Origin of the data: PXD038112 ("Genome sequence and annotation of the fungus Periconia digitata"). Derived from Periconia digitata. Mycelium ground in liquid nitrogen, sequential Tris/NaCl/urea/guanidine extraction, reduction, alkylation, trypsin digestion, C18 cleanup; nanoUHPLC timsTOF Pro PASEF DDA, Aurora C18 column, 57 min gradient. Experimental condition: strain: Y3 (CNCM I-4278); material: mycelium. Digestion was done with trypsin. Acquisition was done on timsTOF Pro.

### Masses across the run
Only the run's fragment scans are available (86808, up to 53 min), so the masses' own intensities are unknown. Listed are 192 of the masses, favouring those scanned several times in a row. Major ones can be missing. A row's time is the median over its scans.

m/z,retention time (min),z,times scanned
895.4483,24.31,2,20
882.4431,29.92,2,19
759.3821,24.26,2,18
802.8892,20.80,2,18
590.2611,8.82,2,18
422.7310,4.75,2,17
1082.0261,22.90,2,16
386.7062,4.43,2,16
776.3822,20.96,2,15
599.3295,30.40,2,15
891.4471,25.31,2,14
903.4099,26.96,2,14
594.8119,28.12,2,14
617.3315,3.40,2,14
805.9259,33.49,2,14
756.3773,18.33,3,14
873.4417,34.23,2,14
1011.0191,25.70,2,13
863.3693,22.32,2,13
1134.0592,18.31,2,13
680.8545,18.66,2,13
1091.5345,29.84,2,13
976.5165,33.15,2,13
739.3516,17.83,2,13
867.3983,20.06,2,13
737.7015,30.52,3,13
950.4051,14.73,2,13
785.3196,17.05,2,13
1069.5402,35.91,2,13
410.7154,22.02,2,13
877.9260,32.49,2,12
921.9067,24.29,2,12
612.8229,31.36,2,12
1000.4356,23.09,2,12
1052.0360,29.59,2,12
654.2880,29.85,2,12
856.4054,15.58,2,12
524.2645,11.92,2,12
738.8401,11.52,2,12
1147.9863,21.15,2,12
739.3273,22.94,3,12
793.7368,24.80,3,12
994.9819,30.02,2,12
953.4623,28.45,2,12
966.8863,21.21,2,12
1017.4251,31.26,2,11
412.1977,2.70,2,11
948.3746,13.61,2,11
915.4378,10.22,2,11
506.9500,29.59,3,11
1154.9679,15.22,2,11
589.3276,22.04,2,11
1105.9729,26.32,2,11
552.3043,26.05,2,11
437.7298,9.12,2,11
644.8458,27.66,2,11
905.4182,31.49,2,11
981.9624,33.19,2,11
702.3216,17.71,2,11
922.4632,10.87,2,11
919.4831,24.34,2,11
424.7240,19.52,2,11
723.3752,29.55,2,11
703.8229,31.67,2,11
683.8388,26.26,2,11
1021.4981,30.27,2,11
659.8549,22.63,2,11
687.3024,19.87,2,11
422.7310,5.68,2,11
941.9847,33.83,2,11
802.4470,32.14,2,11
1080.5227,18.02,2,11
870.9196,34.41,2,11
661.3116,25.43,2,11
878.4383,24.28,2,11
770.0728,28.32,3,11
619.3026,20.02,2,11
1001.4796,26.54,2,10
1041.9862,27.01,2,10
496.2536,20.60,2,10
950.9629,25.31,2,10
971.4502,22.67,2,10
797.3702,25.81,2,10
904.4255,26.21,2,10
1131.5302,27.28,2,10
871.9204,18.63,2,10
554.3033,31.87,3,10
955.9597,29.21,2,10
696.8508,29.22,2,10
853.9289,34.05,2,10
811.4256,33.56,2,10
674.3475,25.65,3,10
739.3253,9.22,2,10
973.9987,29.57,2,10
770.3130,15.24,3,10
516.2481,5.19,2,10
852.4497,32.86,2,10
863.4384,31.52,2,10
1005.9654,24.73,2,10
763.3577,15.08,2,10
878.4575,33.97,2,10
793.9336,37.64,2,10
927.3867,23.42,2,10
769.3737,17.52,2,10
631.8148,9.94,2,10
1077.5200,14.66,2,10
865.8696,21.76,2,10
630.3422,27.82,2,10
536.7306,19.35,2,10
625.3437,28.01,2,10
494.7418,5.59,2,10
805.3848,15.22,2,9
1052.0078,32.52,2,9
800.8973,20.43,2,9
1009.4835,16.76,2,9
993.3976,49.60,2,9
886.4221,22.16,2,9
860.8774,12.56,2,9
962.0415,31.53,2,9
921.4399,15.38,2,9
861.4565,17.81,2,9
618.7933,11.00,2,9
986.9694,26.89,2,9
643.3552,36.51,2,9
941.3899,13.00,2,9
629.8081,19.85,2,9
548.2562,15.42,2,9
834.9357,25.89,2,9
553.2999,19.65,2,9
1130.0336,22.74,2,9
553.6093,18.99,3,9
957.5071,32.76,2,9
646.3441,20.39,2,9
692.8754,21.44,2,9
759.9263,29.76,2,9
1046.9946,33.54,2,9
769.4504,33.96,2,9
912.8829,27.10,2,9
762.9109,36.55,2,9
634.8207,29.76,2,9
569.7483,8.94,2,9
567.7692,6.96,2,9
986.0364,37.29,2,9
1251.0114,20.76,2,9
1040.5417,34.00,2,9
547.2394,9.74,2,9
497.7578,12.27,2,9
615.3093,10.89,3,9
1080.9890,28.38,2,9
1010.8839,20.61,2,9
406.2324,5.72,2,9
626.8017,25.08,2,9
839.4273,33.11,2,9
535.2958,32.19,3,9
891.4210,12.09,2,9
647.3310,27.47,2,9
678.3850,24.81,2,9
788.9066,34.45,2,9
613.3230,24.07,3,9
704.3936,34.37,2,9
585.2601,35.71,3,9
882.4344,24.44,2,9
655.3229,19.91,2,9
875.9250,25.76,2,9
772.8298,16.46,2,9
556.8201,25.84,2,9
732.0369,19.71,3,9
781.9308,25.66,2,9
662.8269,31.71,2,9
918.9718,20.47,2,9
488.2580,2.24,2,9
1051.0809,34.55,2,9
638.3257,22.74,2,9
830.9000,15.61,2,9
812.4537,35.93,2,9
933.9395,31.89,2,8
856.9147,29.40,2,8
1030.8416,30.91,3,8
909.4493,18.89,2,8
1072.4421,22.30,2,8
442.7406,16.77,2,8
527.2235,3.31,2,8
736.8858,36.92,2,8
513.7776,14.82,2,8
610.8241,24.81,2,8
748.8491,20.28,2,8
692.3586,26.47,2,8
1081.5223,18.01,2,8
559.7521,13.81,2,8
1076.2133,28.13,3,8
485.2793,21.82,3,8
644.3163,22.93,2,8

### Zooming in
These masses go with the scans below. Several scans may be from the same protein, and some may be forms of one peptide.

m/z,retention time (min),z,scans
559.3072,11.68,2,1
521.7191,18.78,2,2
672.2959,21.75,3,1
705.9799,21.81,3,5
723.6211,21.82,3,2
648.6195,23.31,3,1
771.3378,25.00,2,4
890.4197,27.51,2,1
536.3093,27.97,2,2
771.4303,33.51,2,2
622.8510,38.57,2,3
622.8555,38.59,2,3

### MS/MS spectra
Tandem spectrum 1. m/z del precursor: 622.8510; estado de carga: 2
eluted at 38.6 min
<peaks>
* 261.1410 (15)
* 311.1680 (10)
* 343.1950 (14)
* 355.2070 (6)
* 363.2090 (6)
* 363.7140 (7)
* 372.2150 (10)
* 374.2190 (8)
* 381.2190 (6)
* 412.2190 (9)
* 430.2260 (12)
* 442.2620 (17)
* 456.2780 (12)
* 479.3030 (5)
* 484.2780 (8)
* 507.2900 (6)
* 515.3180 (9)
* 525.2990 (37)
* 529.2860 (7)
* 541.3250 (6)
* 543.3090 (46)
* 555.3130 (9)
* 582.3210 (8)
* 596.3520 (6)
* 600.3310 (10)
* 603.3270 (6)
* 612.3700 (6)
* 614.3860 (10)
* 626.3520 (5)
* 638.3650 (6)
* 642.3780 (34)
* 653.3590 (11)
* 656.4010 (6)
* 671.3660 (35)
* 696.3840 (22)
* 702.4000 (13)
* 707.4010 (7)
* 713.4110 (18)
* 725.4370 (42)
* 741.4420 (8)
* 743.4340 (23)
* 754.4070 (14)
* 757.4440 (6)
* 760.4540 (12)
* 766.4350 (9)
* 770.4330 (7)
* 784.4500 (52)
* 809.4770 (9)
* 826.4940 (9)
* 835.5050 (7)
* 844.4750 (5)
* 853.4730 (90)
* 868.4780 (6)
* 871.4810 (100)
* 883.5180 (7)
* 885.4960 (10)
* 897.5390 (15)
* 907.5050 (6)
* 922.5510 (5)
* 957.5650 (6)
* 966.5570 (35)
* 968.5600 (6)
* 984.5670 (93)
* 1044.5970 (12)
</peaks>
What each peak is: y2 = 261.1410, y3 = 374.2190, y5 = 603.3270, y6 = 702.4000, y10 = 1044.5970, b5 = 430.2260, b6 = 543.3090, b7 = 642.3780, b8 = 743.4340, b9 = 871.4810, b10 = 984.5670, y4-18 = 484.2780, b5-18 = 412.2190, b6-18 = 525.2990, b9-18 = 853.4730, b10-18 = 966.5570, a6 = 515.3180, a7 = 614.3860, int TQI = 343.1950, int LVTQ = 442.2620, int TQIL = 456.2780
ID: TVATGLVTQILE (high)
Protein: Elongation factor Tu (PDIGIT_LOCUS14500, A0A9W4UT17)

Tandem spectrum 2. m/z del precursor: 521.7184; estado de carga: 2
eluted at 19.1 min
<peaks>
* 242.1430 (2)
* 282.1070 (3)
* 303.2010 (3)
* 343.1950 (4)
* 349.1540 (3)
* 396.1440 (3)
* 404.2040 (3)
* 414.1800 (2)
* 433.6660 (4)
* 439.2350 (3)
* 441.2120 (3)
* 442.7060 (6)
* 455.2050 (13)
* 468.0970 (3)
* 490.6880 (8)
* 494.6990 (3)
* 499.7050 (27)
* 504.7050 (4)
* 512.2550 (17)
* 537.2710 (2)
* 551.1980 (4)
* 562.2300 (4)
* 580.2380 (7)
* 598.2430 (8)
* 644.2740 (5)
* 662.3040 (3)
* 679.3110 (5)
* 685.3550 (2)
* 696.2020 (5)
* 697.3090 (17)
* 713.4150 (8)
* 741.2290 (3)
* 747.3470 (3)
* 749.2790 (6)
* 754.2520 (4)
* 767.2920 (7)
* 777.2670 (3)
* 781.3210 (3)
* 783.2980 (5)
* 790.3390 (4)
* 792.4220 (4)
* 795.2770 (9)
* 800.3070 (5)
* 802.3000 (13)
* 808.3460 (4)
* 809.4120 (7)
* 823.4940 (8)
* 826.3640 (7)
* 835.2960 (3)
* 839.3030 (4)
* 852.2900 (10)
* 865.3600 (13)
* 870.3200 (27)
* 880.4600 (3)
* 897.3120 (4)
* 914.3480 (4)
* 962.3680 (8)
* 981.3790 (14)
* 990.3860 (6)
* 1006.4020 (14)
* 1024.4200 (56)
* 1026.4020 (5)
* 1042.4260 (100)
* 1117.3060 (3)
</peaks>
What each peak is: y3 = 303.2010, y5 = 598.2430, y6 = 697.3090, y6^2+ = 349.1540, y7 = 826.3640, b7 = 839.3030, y5-18 = 580.2380, y6-18 = 679.3110, y7-18 = 808.3460, y8-18^2+ = 455.2050, precursor = 1042.4260
ID: DTEVELVGK with an iron(III) ion in place of three protons (+52.911 Da) (unlocalised) (low)
Protein: Elongation factor Tu (PDIGIT_LOCUS14500, A0A9W4UT17), if the peptide is right

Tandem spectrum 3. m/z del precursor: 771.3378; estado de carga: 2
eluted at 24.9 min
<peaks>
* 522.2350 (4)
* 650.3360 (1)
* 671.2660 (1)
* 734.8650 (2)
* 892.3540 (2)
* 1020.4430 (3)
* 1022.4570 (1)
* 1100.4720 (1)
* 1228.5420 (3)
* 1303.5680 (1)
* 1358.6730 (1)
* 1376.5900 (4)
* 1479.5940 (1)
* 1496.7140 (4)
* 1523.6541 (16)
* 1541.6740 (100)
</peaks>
What each peak is: y4 = 522.2350, y5 = 650.3360, y11 = 1303.5680, b8 = 892.3540, b9 = 1020.4430, b12 = 1376.5900, b10-17 = 1100.4720, b11-17 = 1228.5420, precursor = 1541.6740
ID: HTGFGDNYKPQMF (fairly high)
Protein: Elongation factor Tu (PDIGIT_LOCUS14500, A0A9W4UT17)

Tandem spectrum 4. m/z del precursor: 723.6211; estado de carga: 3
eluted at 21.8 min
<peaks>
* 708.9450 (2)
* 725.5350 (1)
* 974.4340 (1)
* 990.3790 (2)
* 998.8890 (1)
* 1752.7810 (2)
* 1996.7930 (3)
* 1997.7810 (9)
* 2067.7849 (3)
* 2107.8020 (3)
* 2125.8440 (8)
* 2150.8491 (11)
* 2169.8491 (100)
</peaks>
What each peak is: y10 = 974.4340, y18 = 1996.7930, y18^2+ = 998.8890, y19 = 2067.7849, y18-17^2+ = 990.3790
ID: TADESTHLTWPEGTEGAADK with an iron(III) ion in place of three protons (+52.911 Da) (unlocalised) (low)
Protein: Elongation factor Tu (PDIGIT_LOCUS14500, A0A9W4UT17), if the peptide is right

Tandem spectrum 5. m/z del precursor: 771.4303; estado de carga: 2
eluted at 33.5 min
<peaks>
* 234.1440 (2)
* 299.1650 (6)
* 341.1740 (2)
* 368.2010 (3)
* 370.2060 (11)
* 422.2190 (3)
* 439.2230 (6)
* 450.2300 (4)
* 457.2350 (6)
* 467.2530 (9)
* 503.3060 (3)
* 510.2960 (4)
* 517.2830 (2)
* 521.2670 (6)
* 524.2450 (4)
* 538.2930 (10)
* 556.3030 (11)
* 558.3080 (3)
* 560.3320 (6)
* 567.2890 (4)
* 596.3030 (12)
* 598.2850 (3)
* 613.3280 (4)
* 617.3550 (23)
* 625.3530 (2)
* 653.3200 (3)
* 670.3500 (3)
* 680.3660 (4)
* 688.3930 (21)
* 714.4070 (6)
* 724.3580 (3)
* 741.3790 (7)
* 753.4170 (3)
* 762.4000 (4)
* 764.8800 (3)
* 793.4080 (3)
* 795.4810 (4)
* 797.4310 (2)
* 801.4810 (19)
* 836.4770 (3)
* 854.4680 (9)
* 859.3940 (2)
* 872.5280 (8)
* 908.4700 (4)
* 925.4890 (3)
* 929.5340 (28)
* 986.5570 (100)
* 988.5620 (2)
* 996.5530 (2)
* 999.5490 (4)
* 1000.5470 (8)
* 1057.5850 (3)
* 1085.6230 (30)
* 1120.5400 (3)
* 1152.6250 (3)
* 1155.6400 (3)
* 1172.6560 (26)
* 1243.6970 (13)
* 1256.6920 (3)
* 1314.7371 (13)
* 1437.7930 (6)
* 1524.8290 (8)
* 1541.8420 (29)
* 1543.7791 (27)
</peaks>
What each peak is: y2 = 234.1440, y5 = 503.3060, y6 = 560.3320, y7 = 617.3550, y8 = 688.3930, y9 = 801.4810, y10 = 872.5280, y11 = 929.5340, y12 = 986.5570, y13 = 1085.6230, y14 = 1172.6560, y15 = 1243.6970, y16 = 1314.7371, y17^2+ = 714.4070, b3 = 299.1650, b4 = 370.2060, b5 = 457.2350, b6 = 556.3030, b7 = 613.3280, b8 = 670.3500, b9 = 741.3790, b10 = 854.4680, b11 = 925.4890, b14 = 1152.6250, y14-17 = 1155.6400, b5-18 = 439.2230, b6-18 = 538.2930, b7-17 = 596.3030, b8-17 = 653.3200, b9-17 = 724.3580, b10-18 = 836.4770, b11-17 = 908.4700
ID: NLAASVGGALAGGLVGSK (high)
Protein: Glycine zipper 2TM domain-containing protein (PDIGIT_LOCUS1673, A0A9W4U5Q1)

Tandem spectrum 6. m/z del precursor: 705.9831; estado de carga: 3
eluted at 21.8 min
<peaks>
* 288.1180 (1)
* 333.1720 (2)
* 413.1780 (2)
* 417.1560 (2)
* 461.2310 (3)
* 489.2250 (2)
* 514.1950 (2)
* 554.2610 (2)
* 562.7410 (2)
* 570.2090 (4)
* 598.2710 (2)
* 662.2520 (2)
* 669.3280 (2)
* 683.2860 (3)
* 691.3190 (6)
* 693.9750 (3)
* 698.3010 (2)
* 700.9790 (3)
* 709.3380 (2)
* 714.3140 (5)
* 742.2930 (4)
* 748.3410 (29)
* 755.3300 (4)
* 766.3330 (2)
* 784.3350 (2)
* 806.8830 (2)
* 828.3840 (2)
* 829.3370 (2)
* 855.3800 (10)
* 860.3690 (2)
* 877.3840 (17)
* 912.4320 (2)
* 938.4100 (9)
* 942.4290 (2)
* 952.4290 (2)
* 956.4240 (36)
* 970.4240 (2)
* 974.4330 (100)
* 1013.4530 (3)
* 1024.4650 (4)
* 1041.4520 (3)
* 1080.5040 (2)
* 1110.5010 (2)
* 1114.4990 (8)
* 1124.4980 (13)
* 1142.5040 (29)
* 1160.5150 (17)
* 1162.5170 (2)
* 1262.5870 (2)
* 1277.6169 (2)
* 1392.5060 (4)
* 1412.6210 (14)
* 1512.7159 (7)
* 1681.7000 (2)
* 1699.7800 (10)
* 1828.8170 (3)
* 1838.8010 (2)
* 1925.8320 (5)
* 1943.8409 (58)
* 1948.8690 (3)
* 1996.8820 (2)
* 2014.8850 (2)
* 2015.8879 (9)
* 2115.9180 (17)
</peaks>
What each peak is: y3 = 333.1720, y5 = 461.2310, y7 = 691.3190, y8 = 748.3410, y9 = 877.3840, y10 = 974.4330, y11 = 1160.5150, y15^2+ = 806.8830, y16 = 1699.7800, y17 = 1828.8170, y18 = 1943.8409, y19 = 2014.8850, b3 = 288.1180, b4 = 417.1560, b7 = 742.2930, b8 = 855.3800, b9 = 956.4240, b10 = 1142.5040, y18-18 = 1925.8320, y19-18 = 1996.8820, b9-18 = 938.4100, b10-18 = 1124.4980, precursor = 2115.9180, int WPE = 413.1780
ID: TADESTHLTWPEGTEGAADK (high)
Protein: Elongation factor Tu (PDIGIT_LOCUS14500, A0A9W4UT17)

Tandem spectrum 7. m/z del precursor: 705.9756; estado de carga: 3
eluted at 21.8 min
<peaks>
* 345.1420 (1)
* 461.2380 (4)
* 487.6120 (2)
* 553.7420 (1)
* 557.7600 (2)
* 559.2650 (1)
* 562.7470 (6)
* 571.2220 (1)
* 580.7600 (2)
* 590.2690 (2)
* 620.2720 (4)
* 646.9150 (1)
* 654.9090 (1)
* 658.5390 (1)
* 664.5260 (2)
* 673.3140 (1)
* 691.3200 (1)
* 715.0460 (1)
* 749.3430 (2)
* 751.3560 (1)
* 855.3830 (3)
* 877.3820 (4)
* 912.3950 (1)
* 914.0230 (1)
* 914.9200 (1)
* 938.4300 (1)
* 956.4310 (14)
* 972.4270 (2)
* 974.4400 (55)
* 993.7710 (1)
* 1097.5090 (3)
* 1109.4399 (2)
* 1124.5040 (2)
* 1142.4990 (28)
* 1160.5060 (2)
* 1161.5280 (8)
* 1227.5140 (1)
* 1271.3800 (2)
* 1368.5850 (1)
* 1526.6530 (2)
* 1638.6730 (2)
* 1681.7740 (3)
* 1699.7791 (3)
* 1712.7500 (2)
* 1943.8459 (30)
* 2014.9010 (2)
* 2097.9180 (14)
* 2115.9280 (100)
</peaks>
The same precursor as scan 6 and at about the same time. Recurring here: that scan's y5, y7, y9, y10, y11, y16, y18 and y19.
What each peak is: y5 = 461.2380, y6 = 590.2690, y7 = 691.3200, y9 = 877.3820, y10 = 974.4400, y11 = 1160.5060, y11^2+ = 580.7600, y16 = 1699.7791, y17^2+ = 914.9200, y18 = 1943.8459, y18^2+ = 972.4270, y19 = 2014.9010, b8 = 855.3830, b9 = 956.4310, b10 = 1142.4990, b11^2+ = 620.2720, b12 = 1368.5850, b14 = 1526.6530, b16 = 1712.7500, y7-18 = 673.3140, y16-18 = 1681.7740, b9-18 = 938.4300, b10-18 = 1124.5040, b10-18^2+ = 562.7470, precursor = 2115.9280
ID: TADESTHLTWPEGTEGAADK (high)
Protein: Elongation factor Tu (PDIGIT_LOCUS14500, A0A9W4UT17)

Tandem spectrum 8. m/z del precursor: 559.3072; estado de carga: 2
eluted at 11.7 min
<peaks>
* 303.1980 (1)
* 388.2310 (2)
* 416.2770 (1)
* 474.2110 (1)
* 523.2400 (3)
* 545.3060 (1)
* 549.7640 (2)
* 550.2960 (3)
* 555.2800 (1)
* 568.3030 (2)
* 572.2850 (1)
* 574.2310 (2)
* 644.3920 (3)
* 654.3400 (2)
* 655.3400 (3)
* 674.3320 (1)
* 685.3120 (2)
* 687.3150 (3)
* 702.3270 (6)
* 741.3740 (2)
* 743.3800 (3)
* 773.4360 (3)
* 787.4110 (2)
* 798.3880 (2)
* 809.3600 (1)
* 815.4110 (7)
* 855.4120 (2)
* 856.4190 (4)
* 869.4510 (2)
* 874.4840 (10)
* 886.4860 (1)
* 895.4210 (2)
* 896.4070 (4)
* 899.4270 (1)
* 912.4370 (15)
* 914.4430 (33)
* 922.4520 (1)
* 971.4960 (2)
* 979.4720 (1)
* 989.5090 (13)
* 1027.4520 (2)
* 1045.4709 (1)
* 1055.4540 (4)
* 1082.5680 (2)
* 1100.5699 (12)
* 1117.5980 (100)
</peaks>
What each peak is: y3 = 303.1980, y6 = 644.3920, y7 = 773.4360, y8 = 874.4840, y9 = 989.5090, b4 = 474.2110, b6 = 702.3270, b7 = 815.4110, b9 = 971.4960, b5-18 = 555.2800, b7-17 = 798.3880, a6 = 674.3320, a7 = 787.4110, precursor-18^2+ = 550.2960, precursor = 1117.5980
ID: KDTEVELVGK (high)
Protein: Elongation factor Tu (PDIGIT_LOCUS14500, A0A9W4UT17)
Further peaks fit a co-eluting peptide: AMGNSSYLGSK (2+), giving y6 = 654.3400, y7 = 741.3740, y8 = 855.4120, y9 = 912.4370

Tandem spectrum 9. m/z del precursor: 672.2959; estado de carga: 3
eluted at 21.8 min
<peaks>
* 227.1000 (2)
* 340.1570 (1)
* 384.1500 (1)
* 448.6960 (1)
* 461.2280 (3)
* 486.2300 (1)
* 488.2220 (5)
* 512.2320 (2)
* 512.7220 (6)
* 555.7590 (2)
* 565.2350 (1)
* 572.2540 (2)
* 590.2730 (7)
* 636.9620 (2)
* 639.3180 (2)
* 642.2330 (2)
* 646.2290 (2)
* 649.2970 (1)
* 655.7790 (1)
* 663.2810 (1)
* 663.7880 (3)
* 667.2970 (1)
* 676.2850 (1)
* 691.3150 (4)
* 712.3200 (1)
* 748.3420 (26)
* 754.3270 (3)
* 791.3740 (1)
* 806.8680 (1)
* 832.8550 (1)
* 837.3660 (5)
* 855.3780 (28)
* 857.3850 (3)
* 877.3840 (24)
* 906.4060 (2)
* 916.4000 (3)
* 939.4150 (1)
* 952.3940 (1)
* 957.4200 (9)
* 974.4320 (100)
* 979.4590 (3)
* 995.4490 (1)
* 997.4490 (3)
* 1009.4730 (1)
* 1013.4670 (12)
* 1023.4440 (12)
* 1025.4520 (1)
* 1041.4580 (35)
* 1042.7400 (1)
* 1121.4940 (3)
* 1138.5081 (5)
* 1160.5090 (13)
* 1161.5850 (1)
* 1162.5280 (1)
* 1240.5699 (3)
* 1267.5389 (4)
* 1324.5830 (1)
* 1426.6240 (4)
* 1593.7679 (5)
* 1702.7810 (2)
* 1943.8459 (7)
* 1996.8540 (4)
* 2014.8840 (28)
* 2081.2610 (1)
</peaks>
Relative to scan 7, the neutral mass is about 101.04 Da lighter. Shared peaks include scan 7's y5, y6, y7, y9, y10, y11 and y18. Shifted by that mass: that scan's b8 to 754.3270 (b7 here), b9 to 855.3780 (b8 here), b10 to 1041.4580 (b9 here), b12 to 1267.5389 (b11 here).
What each peak is: y5 = 461.2280, y6 = 590.2730, y7 = 691.3150, y8 = 748.3420, y9 = 877.3840, y10 = 974.4320, y11 = 1160.5090, y15^2+ = 806.8680, y18 = 1943.8459, b7 = 754.3270, b8 = 855.3780, b9 = 1041.4580, b10 = 1138.5081, b11 = 1267.5389, b12 = 1324.5830, y10-17 = 957.4200, y11-17^2+ = 572.2540, y17-17^2+ = 906.4060, b8-18 = 837.3660, b9-18 = 1023.4440, b9-18^2+ = 512.2320, b16-18^2+ = 832.8550, a9 = 1013.4670, precursor = 2014.8840, int PE = 227.1000
ID: ADESTHLTWPEGTEGAADK (high)
Protein: Elongation factor Tu (PDIGIT_LOCUS14500, A0A9W4UT17)

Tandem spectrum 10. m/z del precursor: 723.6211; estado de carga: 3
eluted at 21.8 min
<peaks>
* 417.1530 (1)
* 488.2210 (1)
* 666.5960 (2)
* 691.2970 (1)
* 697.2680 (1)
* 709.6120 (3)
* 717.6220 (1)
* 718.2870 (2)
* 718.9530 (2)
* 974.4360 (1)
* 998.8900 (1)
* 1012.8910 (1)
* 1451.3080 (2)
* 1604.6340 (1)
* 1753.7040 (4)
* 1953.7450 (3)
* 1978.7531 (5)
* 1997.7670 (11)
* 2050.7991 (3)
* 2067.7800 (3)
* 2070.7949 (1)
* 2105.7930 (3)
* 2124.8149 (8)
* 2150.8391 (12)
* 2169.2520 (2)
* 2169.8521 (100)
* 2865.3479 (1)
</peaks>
What each peak is: y10 = 974.4360, y18^2+ = 998.8900, y19 = 2067.7800, y18-18 = 1978.7531, y19-17 = 2050.7991, precursor-18^3+ = 717.6220
ID: TADESTHLTWPEGTEGAADK, carrying an iron(III) ion in place of three protons (+52.911 Da) at an undetermined site (low)
Protein: Elongation factor Tu (PDIGIT_LOCUS14500, A0A9W4UT17), if the peptide is right

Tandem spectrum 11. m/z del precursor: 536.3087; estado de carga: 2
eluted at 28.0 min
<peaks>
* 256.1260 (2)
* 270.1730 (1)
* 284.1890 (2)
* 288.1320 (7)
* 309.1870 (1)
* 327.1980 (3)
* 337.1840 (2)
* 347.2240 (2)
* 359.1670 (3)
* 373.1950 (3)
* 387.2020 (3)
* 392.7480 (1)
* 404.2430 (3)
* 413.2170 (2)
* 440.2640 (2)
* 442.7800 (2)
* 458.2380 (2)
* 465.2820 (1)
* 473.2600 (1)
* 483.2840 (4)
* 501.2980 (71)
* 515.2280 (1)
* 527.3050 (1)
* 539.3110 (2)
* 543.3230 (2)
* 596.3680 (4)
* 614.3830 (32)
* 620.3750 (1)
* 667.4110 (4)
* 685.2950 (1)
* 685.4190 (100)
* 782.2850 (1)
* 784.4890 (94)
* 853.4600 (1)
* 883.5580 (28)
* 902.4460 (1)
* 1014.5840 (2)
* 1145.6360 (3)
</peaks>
What each peak is: y3 = 347.2240, y4 = 404.2430, y5 = 501.2980, y6 = 614.3830, y7 = 685.4190, y8 = 784.4890, y8^2+ = 392.7480, y9 = 883.5580, y10 = 1014.5840, b3 = 288.1320, b4 = 387.2020, b5 = 458.2380, y5-18 = 483.2840, y6-18 = 596.3680, y7-18 = 667.4110, precursor-18^2+ = 527.3050, int PGT = 256.1260
ID: GMVVAIPGTVK (high)
Protein: Elongation factor Tu (PDIGIT_LOCUS14500, A0A9W4UT17)

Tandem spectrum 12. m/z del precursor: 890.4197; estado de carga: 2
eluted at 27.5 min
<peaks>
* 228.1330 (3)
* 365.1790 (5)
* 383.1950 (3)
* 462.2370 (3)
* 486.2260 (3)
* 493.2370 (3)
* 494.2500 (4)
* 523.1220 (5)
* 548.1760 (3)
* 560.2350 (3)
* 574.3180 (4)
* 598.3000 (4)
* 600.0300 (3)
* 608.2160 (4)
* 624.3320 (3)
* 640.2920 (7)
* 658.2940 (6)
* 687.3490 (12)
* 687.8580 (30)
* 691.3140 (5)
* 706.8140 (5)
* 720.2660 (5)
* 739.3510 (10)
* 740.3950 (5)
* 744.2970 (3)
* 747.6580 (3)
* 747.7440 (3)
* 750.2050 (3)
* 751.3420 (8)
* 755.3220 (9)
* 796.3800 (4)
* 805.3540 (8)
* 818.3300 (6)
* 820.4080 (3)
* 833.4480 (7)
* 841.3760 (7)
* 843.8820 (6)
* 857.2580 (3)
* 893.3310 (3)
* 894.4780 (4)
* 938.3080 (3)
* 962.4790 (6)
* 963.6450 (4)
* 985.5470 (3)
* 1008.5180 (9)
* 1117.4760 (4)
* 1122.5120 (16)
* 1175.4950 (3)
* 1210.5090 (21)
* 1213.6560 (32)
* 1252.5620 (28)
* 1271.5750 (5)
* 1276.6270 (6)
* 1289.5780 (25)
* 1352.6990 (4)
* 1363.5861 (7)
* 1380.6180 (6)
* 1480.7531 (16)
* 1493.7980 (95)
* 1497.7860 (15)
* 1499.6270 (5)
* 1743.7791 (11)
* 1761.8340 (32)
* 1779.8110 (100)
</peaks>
What each peak is: y3 = 365.1790, y4 = 493.2370, y7 = 833.4480, y8 = 962.4790, y9 = 1122.5120, y13^2+ = 805.3540, b6 = 658.2940, b7 = 818.3300, b6-18 = 640.2920, precursor = 1779.8110
ID: VATEQEC[Carbamidomethyl]ENLLQSMK (fairly high)
Protein: Translation initiation factor 3 N-terminal domain-containing protein (PDIGIT_LOCUS5423, A0A9W4UAK2)

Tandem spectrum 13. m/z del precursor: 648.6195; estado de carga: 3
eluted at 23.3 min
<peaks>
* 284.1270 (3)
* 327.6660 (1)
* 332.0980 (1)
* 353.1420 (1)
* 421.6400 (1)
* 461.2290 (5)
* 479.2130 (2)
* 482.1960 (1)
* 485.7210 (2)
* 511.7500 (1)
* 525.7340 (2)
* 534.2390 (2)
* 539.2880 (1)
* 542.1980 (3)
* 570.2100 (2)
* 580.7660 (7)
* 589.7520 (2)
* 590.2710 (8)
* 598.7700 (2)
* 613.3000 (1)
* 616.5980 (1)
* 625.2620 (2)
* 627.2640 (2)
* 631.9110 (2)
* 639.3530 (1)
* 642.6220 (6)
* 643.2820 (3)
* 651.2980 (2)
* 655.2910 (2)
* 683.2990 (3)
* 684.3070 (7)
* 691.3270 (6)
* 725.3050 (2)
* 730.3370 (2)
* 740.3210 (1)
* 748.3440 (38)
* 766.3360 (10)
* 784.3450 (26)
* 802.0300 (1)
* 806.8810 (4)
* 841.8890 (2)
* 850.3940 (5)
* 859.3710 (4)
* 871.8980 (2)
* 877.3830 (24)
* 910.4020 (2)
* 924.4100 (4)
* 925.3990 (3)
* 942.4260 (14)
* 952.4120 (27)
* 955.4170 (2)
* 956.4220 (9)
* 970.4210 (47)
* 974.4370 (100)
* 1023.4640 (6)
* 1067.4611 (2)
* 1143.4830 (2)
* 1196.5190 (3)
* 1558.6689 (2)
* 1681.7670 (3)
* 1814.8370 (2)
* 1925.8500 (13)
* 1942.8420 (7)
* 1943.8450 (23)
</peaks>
Against scan 9, this peptide measures about 71.03 Da lighter. Recurring here: scan 9's y5, y6, y7, y8, y9, y10 and y15^2+. Moved by the same mass: scan 9's b7 to 683.2990 (b6 here), b8 to 784.3450 (b7 here), b9 to 970.4210 (b8 here), b10 to 1067.4611 (b9 here), b11 to 1196.5190 (b10 here).
What each peak is: y5 = 461.2290, y6 = 590.2710, y7 = 691.3270, y8 = 748.3440, y9 = 877.3830, y10 = 974.4370, y11^2+ = 580.7660, y15^2+ = 806.8810, y16^2+ = 850.3940, b5 = 570.2100, b6 = 683.2990, b7 = 784.3450, b8 = 970.4210, b8^2+ = 485.7210, b9 = 1067.4611, b9^2+ = 534.2390, b10 = 1196.5190, b10^2+ = 598.7700, b11^2+ = 627.2640, y8-18 = 730.3370, y9-18 = 859.3710, y10-18 = 956.4220, y10-17^2+ = 479.2130, y11-17 = 1143.4830, y16-18 = 1681.7670, y16-17^2+ = 841.8890, b7-18 = 766.3360, b8-18 = 952.4120, b10-18^2+ = 589.7520, a8 = 942.4260, precursor-18^3+ = 642.6220, precursor = 1943.8450
ID: DESTHLTWPEGTEGAADK (high)
Protein: Elongation factor Tu (PDIGIT_LOCUS14500, A0A9W4UT17)

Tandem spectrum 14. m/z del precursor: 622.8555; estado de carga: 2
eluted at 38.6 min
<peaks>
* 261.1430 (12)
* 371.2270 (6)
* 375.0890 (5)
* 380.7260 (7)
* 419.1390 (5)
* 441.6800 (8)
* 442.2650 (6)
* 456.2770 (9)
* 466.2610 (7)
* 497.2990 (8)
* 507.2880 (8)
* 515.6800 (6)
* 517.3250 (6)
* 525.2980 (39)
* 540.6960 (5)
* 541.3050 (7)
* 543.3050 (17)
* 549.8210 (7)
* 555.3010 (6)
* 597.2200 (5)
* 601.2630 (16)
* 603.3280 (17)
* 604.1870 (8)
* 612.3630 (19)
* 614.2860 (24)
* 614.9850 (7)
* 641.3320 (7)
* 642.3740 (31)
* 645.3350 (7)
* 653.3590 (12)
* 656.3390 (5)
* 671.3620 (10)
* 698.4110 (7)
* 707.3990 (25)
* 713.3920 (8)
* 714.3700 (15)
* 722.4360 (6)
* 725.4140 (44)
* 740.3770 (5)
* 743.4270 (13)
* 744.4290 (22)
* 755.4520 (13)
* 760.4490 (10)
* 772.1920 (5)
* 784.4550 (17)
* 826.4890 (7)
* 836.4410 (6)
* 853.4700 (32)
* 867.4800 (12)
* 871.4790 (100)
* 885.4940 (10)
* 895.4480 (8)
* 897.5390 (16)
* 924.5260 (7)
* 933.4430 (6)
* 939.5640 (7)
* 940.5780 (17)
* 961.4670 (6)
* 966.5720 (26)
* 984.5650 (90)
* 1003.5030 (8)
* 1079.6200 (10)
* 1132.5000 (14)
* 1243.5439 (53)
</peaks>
The same precursor as scan 1 and at about the same time. Shared peaks include that scan's b6, b7, b8, b9, b10, y2 and y5.
What each peak is: y2 = 261.1430, y5 = 603.3280, b6 = 543.3050, b7 = 642.3740, b8 = 743.4270, b9 = 871.4790, b10 = 984.5650, b6-18 = 525.2980, b8-18 = 725.4140, b9-18 = 853.4700, b11-18 = 1079.6200, int TGLV = 371.2270, int TQIL = 456.2770
ID: TVATGLVTQILE (fairly high)
Protein: Elongation factor Tu (PDIGIT_LOCUS14500, A0A9W4UT17)

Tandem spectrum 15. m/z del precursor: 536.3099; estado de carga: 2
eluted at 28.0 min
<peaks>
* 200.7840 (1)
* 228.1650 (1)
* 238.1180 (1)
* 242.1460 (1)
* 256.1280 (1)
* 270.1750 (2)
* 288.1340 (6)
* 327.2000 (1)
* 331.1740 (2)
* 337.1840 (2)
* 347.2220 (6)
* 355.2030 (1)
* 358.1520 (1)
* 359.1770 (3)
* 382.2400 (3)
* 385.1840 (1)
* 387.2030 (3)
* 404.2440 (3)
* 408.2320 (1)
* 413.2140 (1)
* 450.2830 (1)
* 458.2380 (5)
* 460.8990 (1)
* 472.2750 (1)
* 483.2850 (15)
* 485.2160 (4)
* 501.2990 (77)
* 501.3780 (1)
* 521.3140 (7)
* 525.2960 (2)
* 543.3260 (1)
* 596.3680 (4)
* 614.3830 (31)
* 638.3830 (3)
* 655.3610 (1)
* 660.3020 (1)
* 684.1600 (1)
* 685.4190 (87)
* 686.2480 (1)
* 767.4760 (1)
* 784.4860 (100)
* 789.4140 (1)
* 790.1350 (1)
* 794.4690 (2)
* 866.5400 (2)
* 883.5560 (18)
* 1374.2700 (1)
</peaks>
Same precursor as scan 11 and at about the same time. Shared peaks include that scan's b5, y3, y4, y5, y6, y7, y8 and y9.
What each peak is: y3 = 347.2220, y4 = 404.2440, y5 = 501.2990, y6 = 614.3830, y7 = 685.4190, y8 = 784.4860, y9 = 883.5560, b3 = 288.1340, b4 = 387.2030, b5 = 458.2380, y5-18 = 483.2850, y5-18^2+ = 242.1460, y6-18 = 596.3680, int PGT-18 = 238.1180, int PGT = 256.1280
ID: GMVVAIPGTVK (high)
Protein: Elongation factor Tu (PDIGIT_LOCUS14500, A0A9W4UT17)

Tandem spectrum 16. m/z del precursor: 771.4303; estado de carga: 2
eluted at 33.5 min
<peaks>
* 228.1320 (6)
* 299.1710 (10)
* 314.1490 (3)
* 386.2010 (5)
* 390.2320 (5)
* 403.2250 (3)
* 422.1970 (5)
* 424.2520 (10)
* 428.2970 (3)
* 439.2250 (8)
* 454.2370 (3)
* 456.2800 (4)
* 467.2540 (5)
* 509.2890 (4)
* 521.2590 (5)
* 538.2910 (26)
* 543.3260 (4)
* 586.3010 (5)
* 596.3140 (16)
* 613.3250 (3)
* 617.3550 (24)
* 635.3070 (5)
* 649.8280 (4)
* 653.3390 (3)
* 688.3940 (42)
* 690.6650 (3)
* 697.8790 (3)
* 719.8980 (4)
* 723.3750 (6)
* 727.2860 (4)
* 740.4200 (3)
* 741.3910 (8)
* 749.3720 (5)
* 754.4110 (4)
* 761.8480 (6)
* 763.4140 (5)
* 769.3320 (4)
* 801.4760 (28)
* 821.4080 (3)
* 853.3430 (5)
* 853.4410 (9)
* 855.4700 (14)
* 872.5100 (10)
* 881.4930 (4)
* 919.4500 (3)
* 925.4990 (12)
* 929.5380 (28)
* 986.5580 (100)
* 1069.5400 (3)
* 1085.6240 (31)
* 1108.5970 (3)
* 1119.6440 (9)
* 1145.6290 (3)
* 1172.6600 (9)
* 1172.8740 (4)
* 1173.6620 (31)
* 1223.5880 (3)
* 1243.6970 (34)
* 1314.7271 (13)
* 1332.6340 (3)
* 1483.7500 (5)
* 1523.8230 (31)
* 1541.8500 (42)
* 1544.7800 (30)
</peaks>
The same precursor as scan 5 and at about the same time. Shared peaks include that scan's y9, y10, y11, y12, y13, y14, y15 and y16.
What each peak is: y4 = 390.2320, y7 = 617.3550, y8 = 688.3940, y9 = 801.4760, y10 = 872.5100, y11 = 929.5380, y12 = 986.5580, y13 = 1085.6240, y13^2+ = 543.3260, y14 = 1172.6600, y15 = 1243.6970, y16 = 1314.7271, b2 = 228.1320, b3 = 299.1710, b7 = 613.3250, b9 = 741.3910, b11 = 925.4990, b5-18 = 439.2250, b6-18 = 538.2910, b9-18 = 723.3750, precursor = 1541.8500
ID: NLAASVGGALAGGLVGSK (high)
Protein: Glycine zipper 2TM domain-containing protein (PDIGIT_LOCUS1673, A0A9W4U5Q1)

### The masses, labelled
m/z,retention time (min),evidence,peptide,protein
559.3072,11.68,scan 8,KDTEVELVGK,Elongation factor Tu (A0A9W4UT17)
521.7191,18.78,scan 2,DTEVELVGK with an iron(III) ion in place of three protons (+52.911 Da) (unlocalised) (only a guess),"Elongation factor Tu (A0A9W4UT17), if the peptide is right"
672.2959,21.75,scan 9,ADESTHLTWPEGTEGAADK,Elongation factor Tu (A0A9W4UT17)
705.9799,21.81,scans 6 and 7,TADESTHLTWPEGTEGAADK,Elongation factor Tu (A0A9W4UT17)
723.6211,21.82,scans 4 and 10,TADESTHLTWPEGTEGAADK + an iron(III) ion in place of three protons (+52.911 Da) (site open) (only a guess),"Elongation factor Tu (A0A9W4UT17), if the peptide is right"
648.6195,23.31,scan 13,DESTHLTWPEGTEGAADK,Elongation factor Tu (A0A9W4UT17)
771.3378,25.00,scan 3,HTGFGDNYKPQMF,Elongation factor Tu (A0A9W4UT17)
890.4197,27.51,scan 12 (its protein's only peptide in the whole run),VATEQEC[Carbamidomethyl]ENLLQSMK,Translation initiation factor 3 N-terminal domain-containing protein (A0A9W4UAK2) (rests on one peptide)
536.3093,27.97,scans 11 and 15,GMVVAIPGTVK,Elongation factor Tu (A0A9W4UT17)
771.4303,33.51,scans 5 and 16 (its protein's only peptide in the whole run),NLAASVGGALAGGLVGSK,Glycine zipper 2TM domain-containing protein (A0A9W4U5Q1) (rests on one peptide)
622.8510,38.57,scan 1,TVATGLVTQILE,Elongation factor Tu (A0A9W4UT17)
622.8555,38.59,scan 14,TVATGLVTQILE,Elongation factor Tu (A0A9W4UT17)

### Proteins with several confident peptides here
- Scans 1, 3, 6, 7, 8, 9, 11, 13, 14 and 15: 7 peptides of Elongation factor Tu (PDIGIT_LOCUS14500, A0A9W4UT17). These scans cover residues 277-286, 329-339, 359-371, 374-393 and 427-438 of its 438 residues. Scans 2, 4 and 10 may belong here too.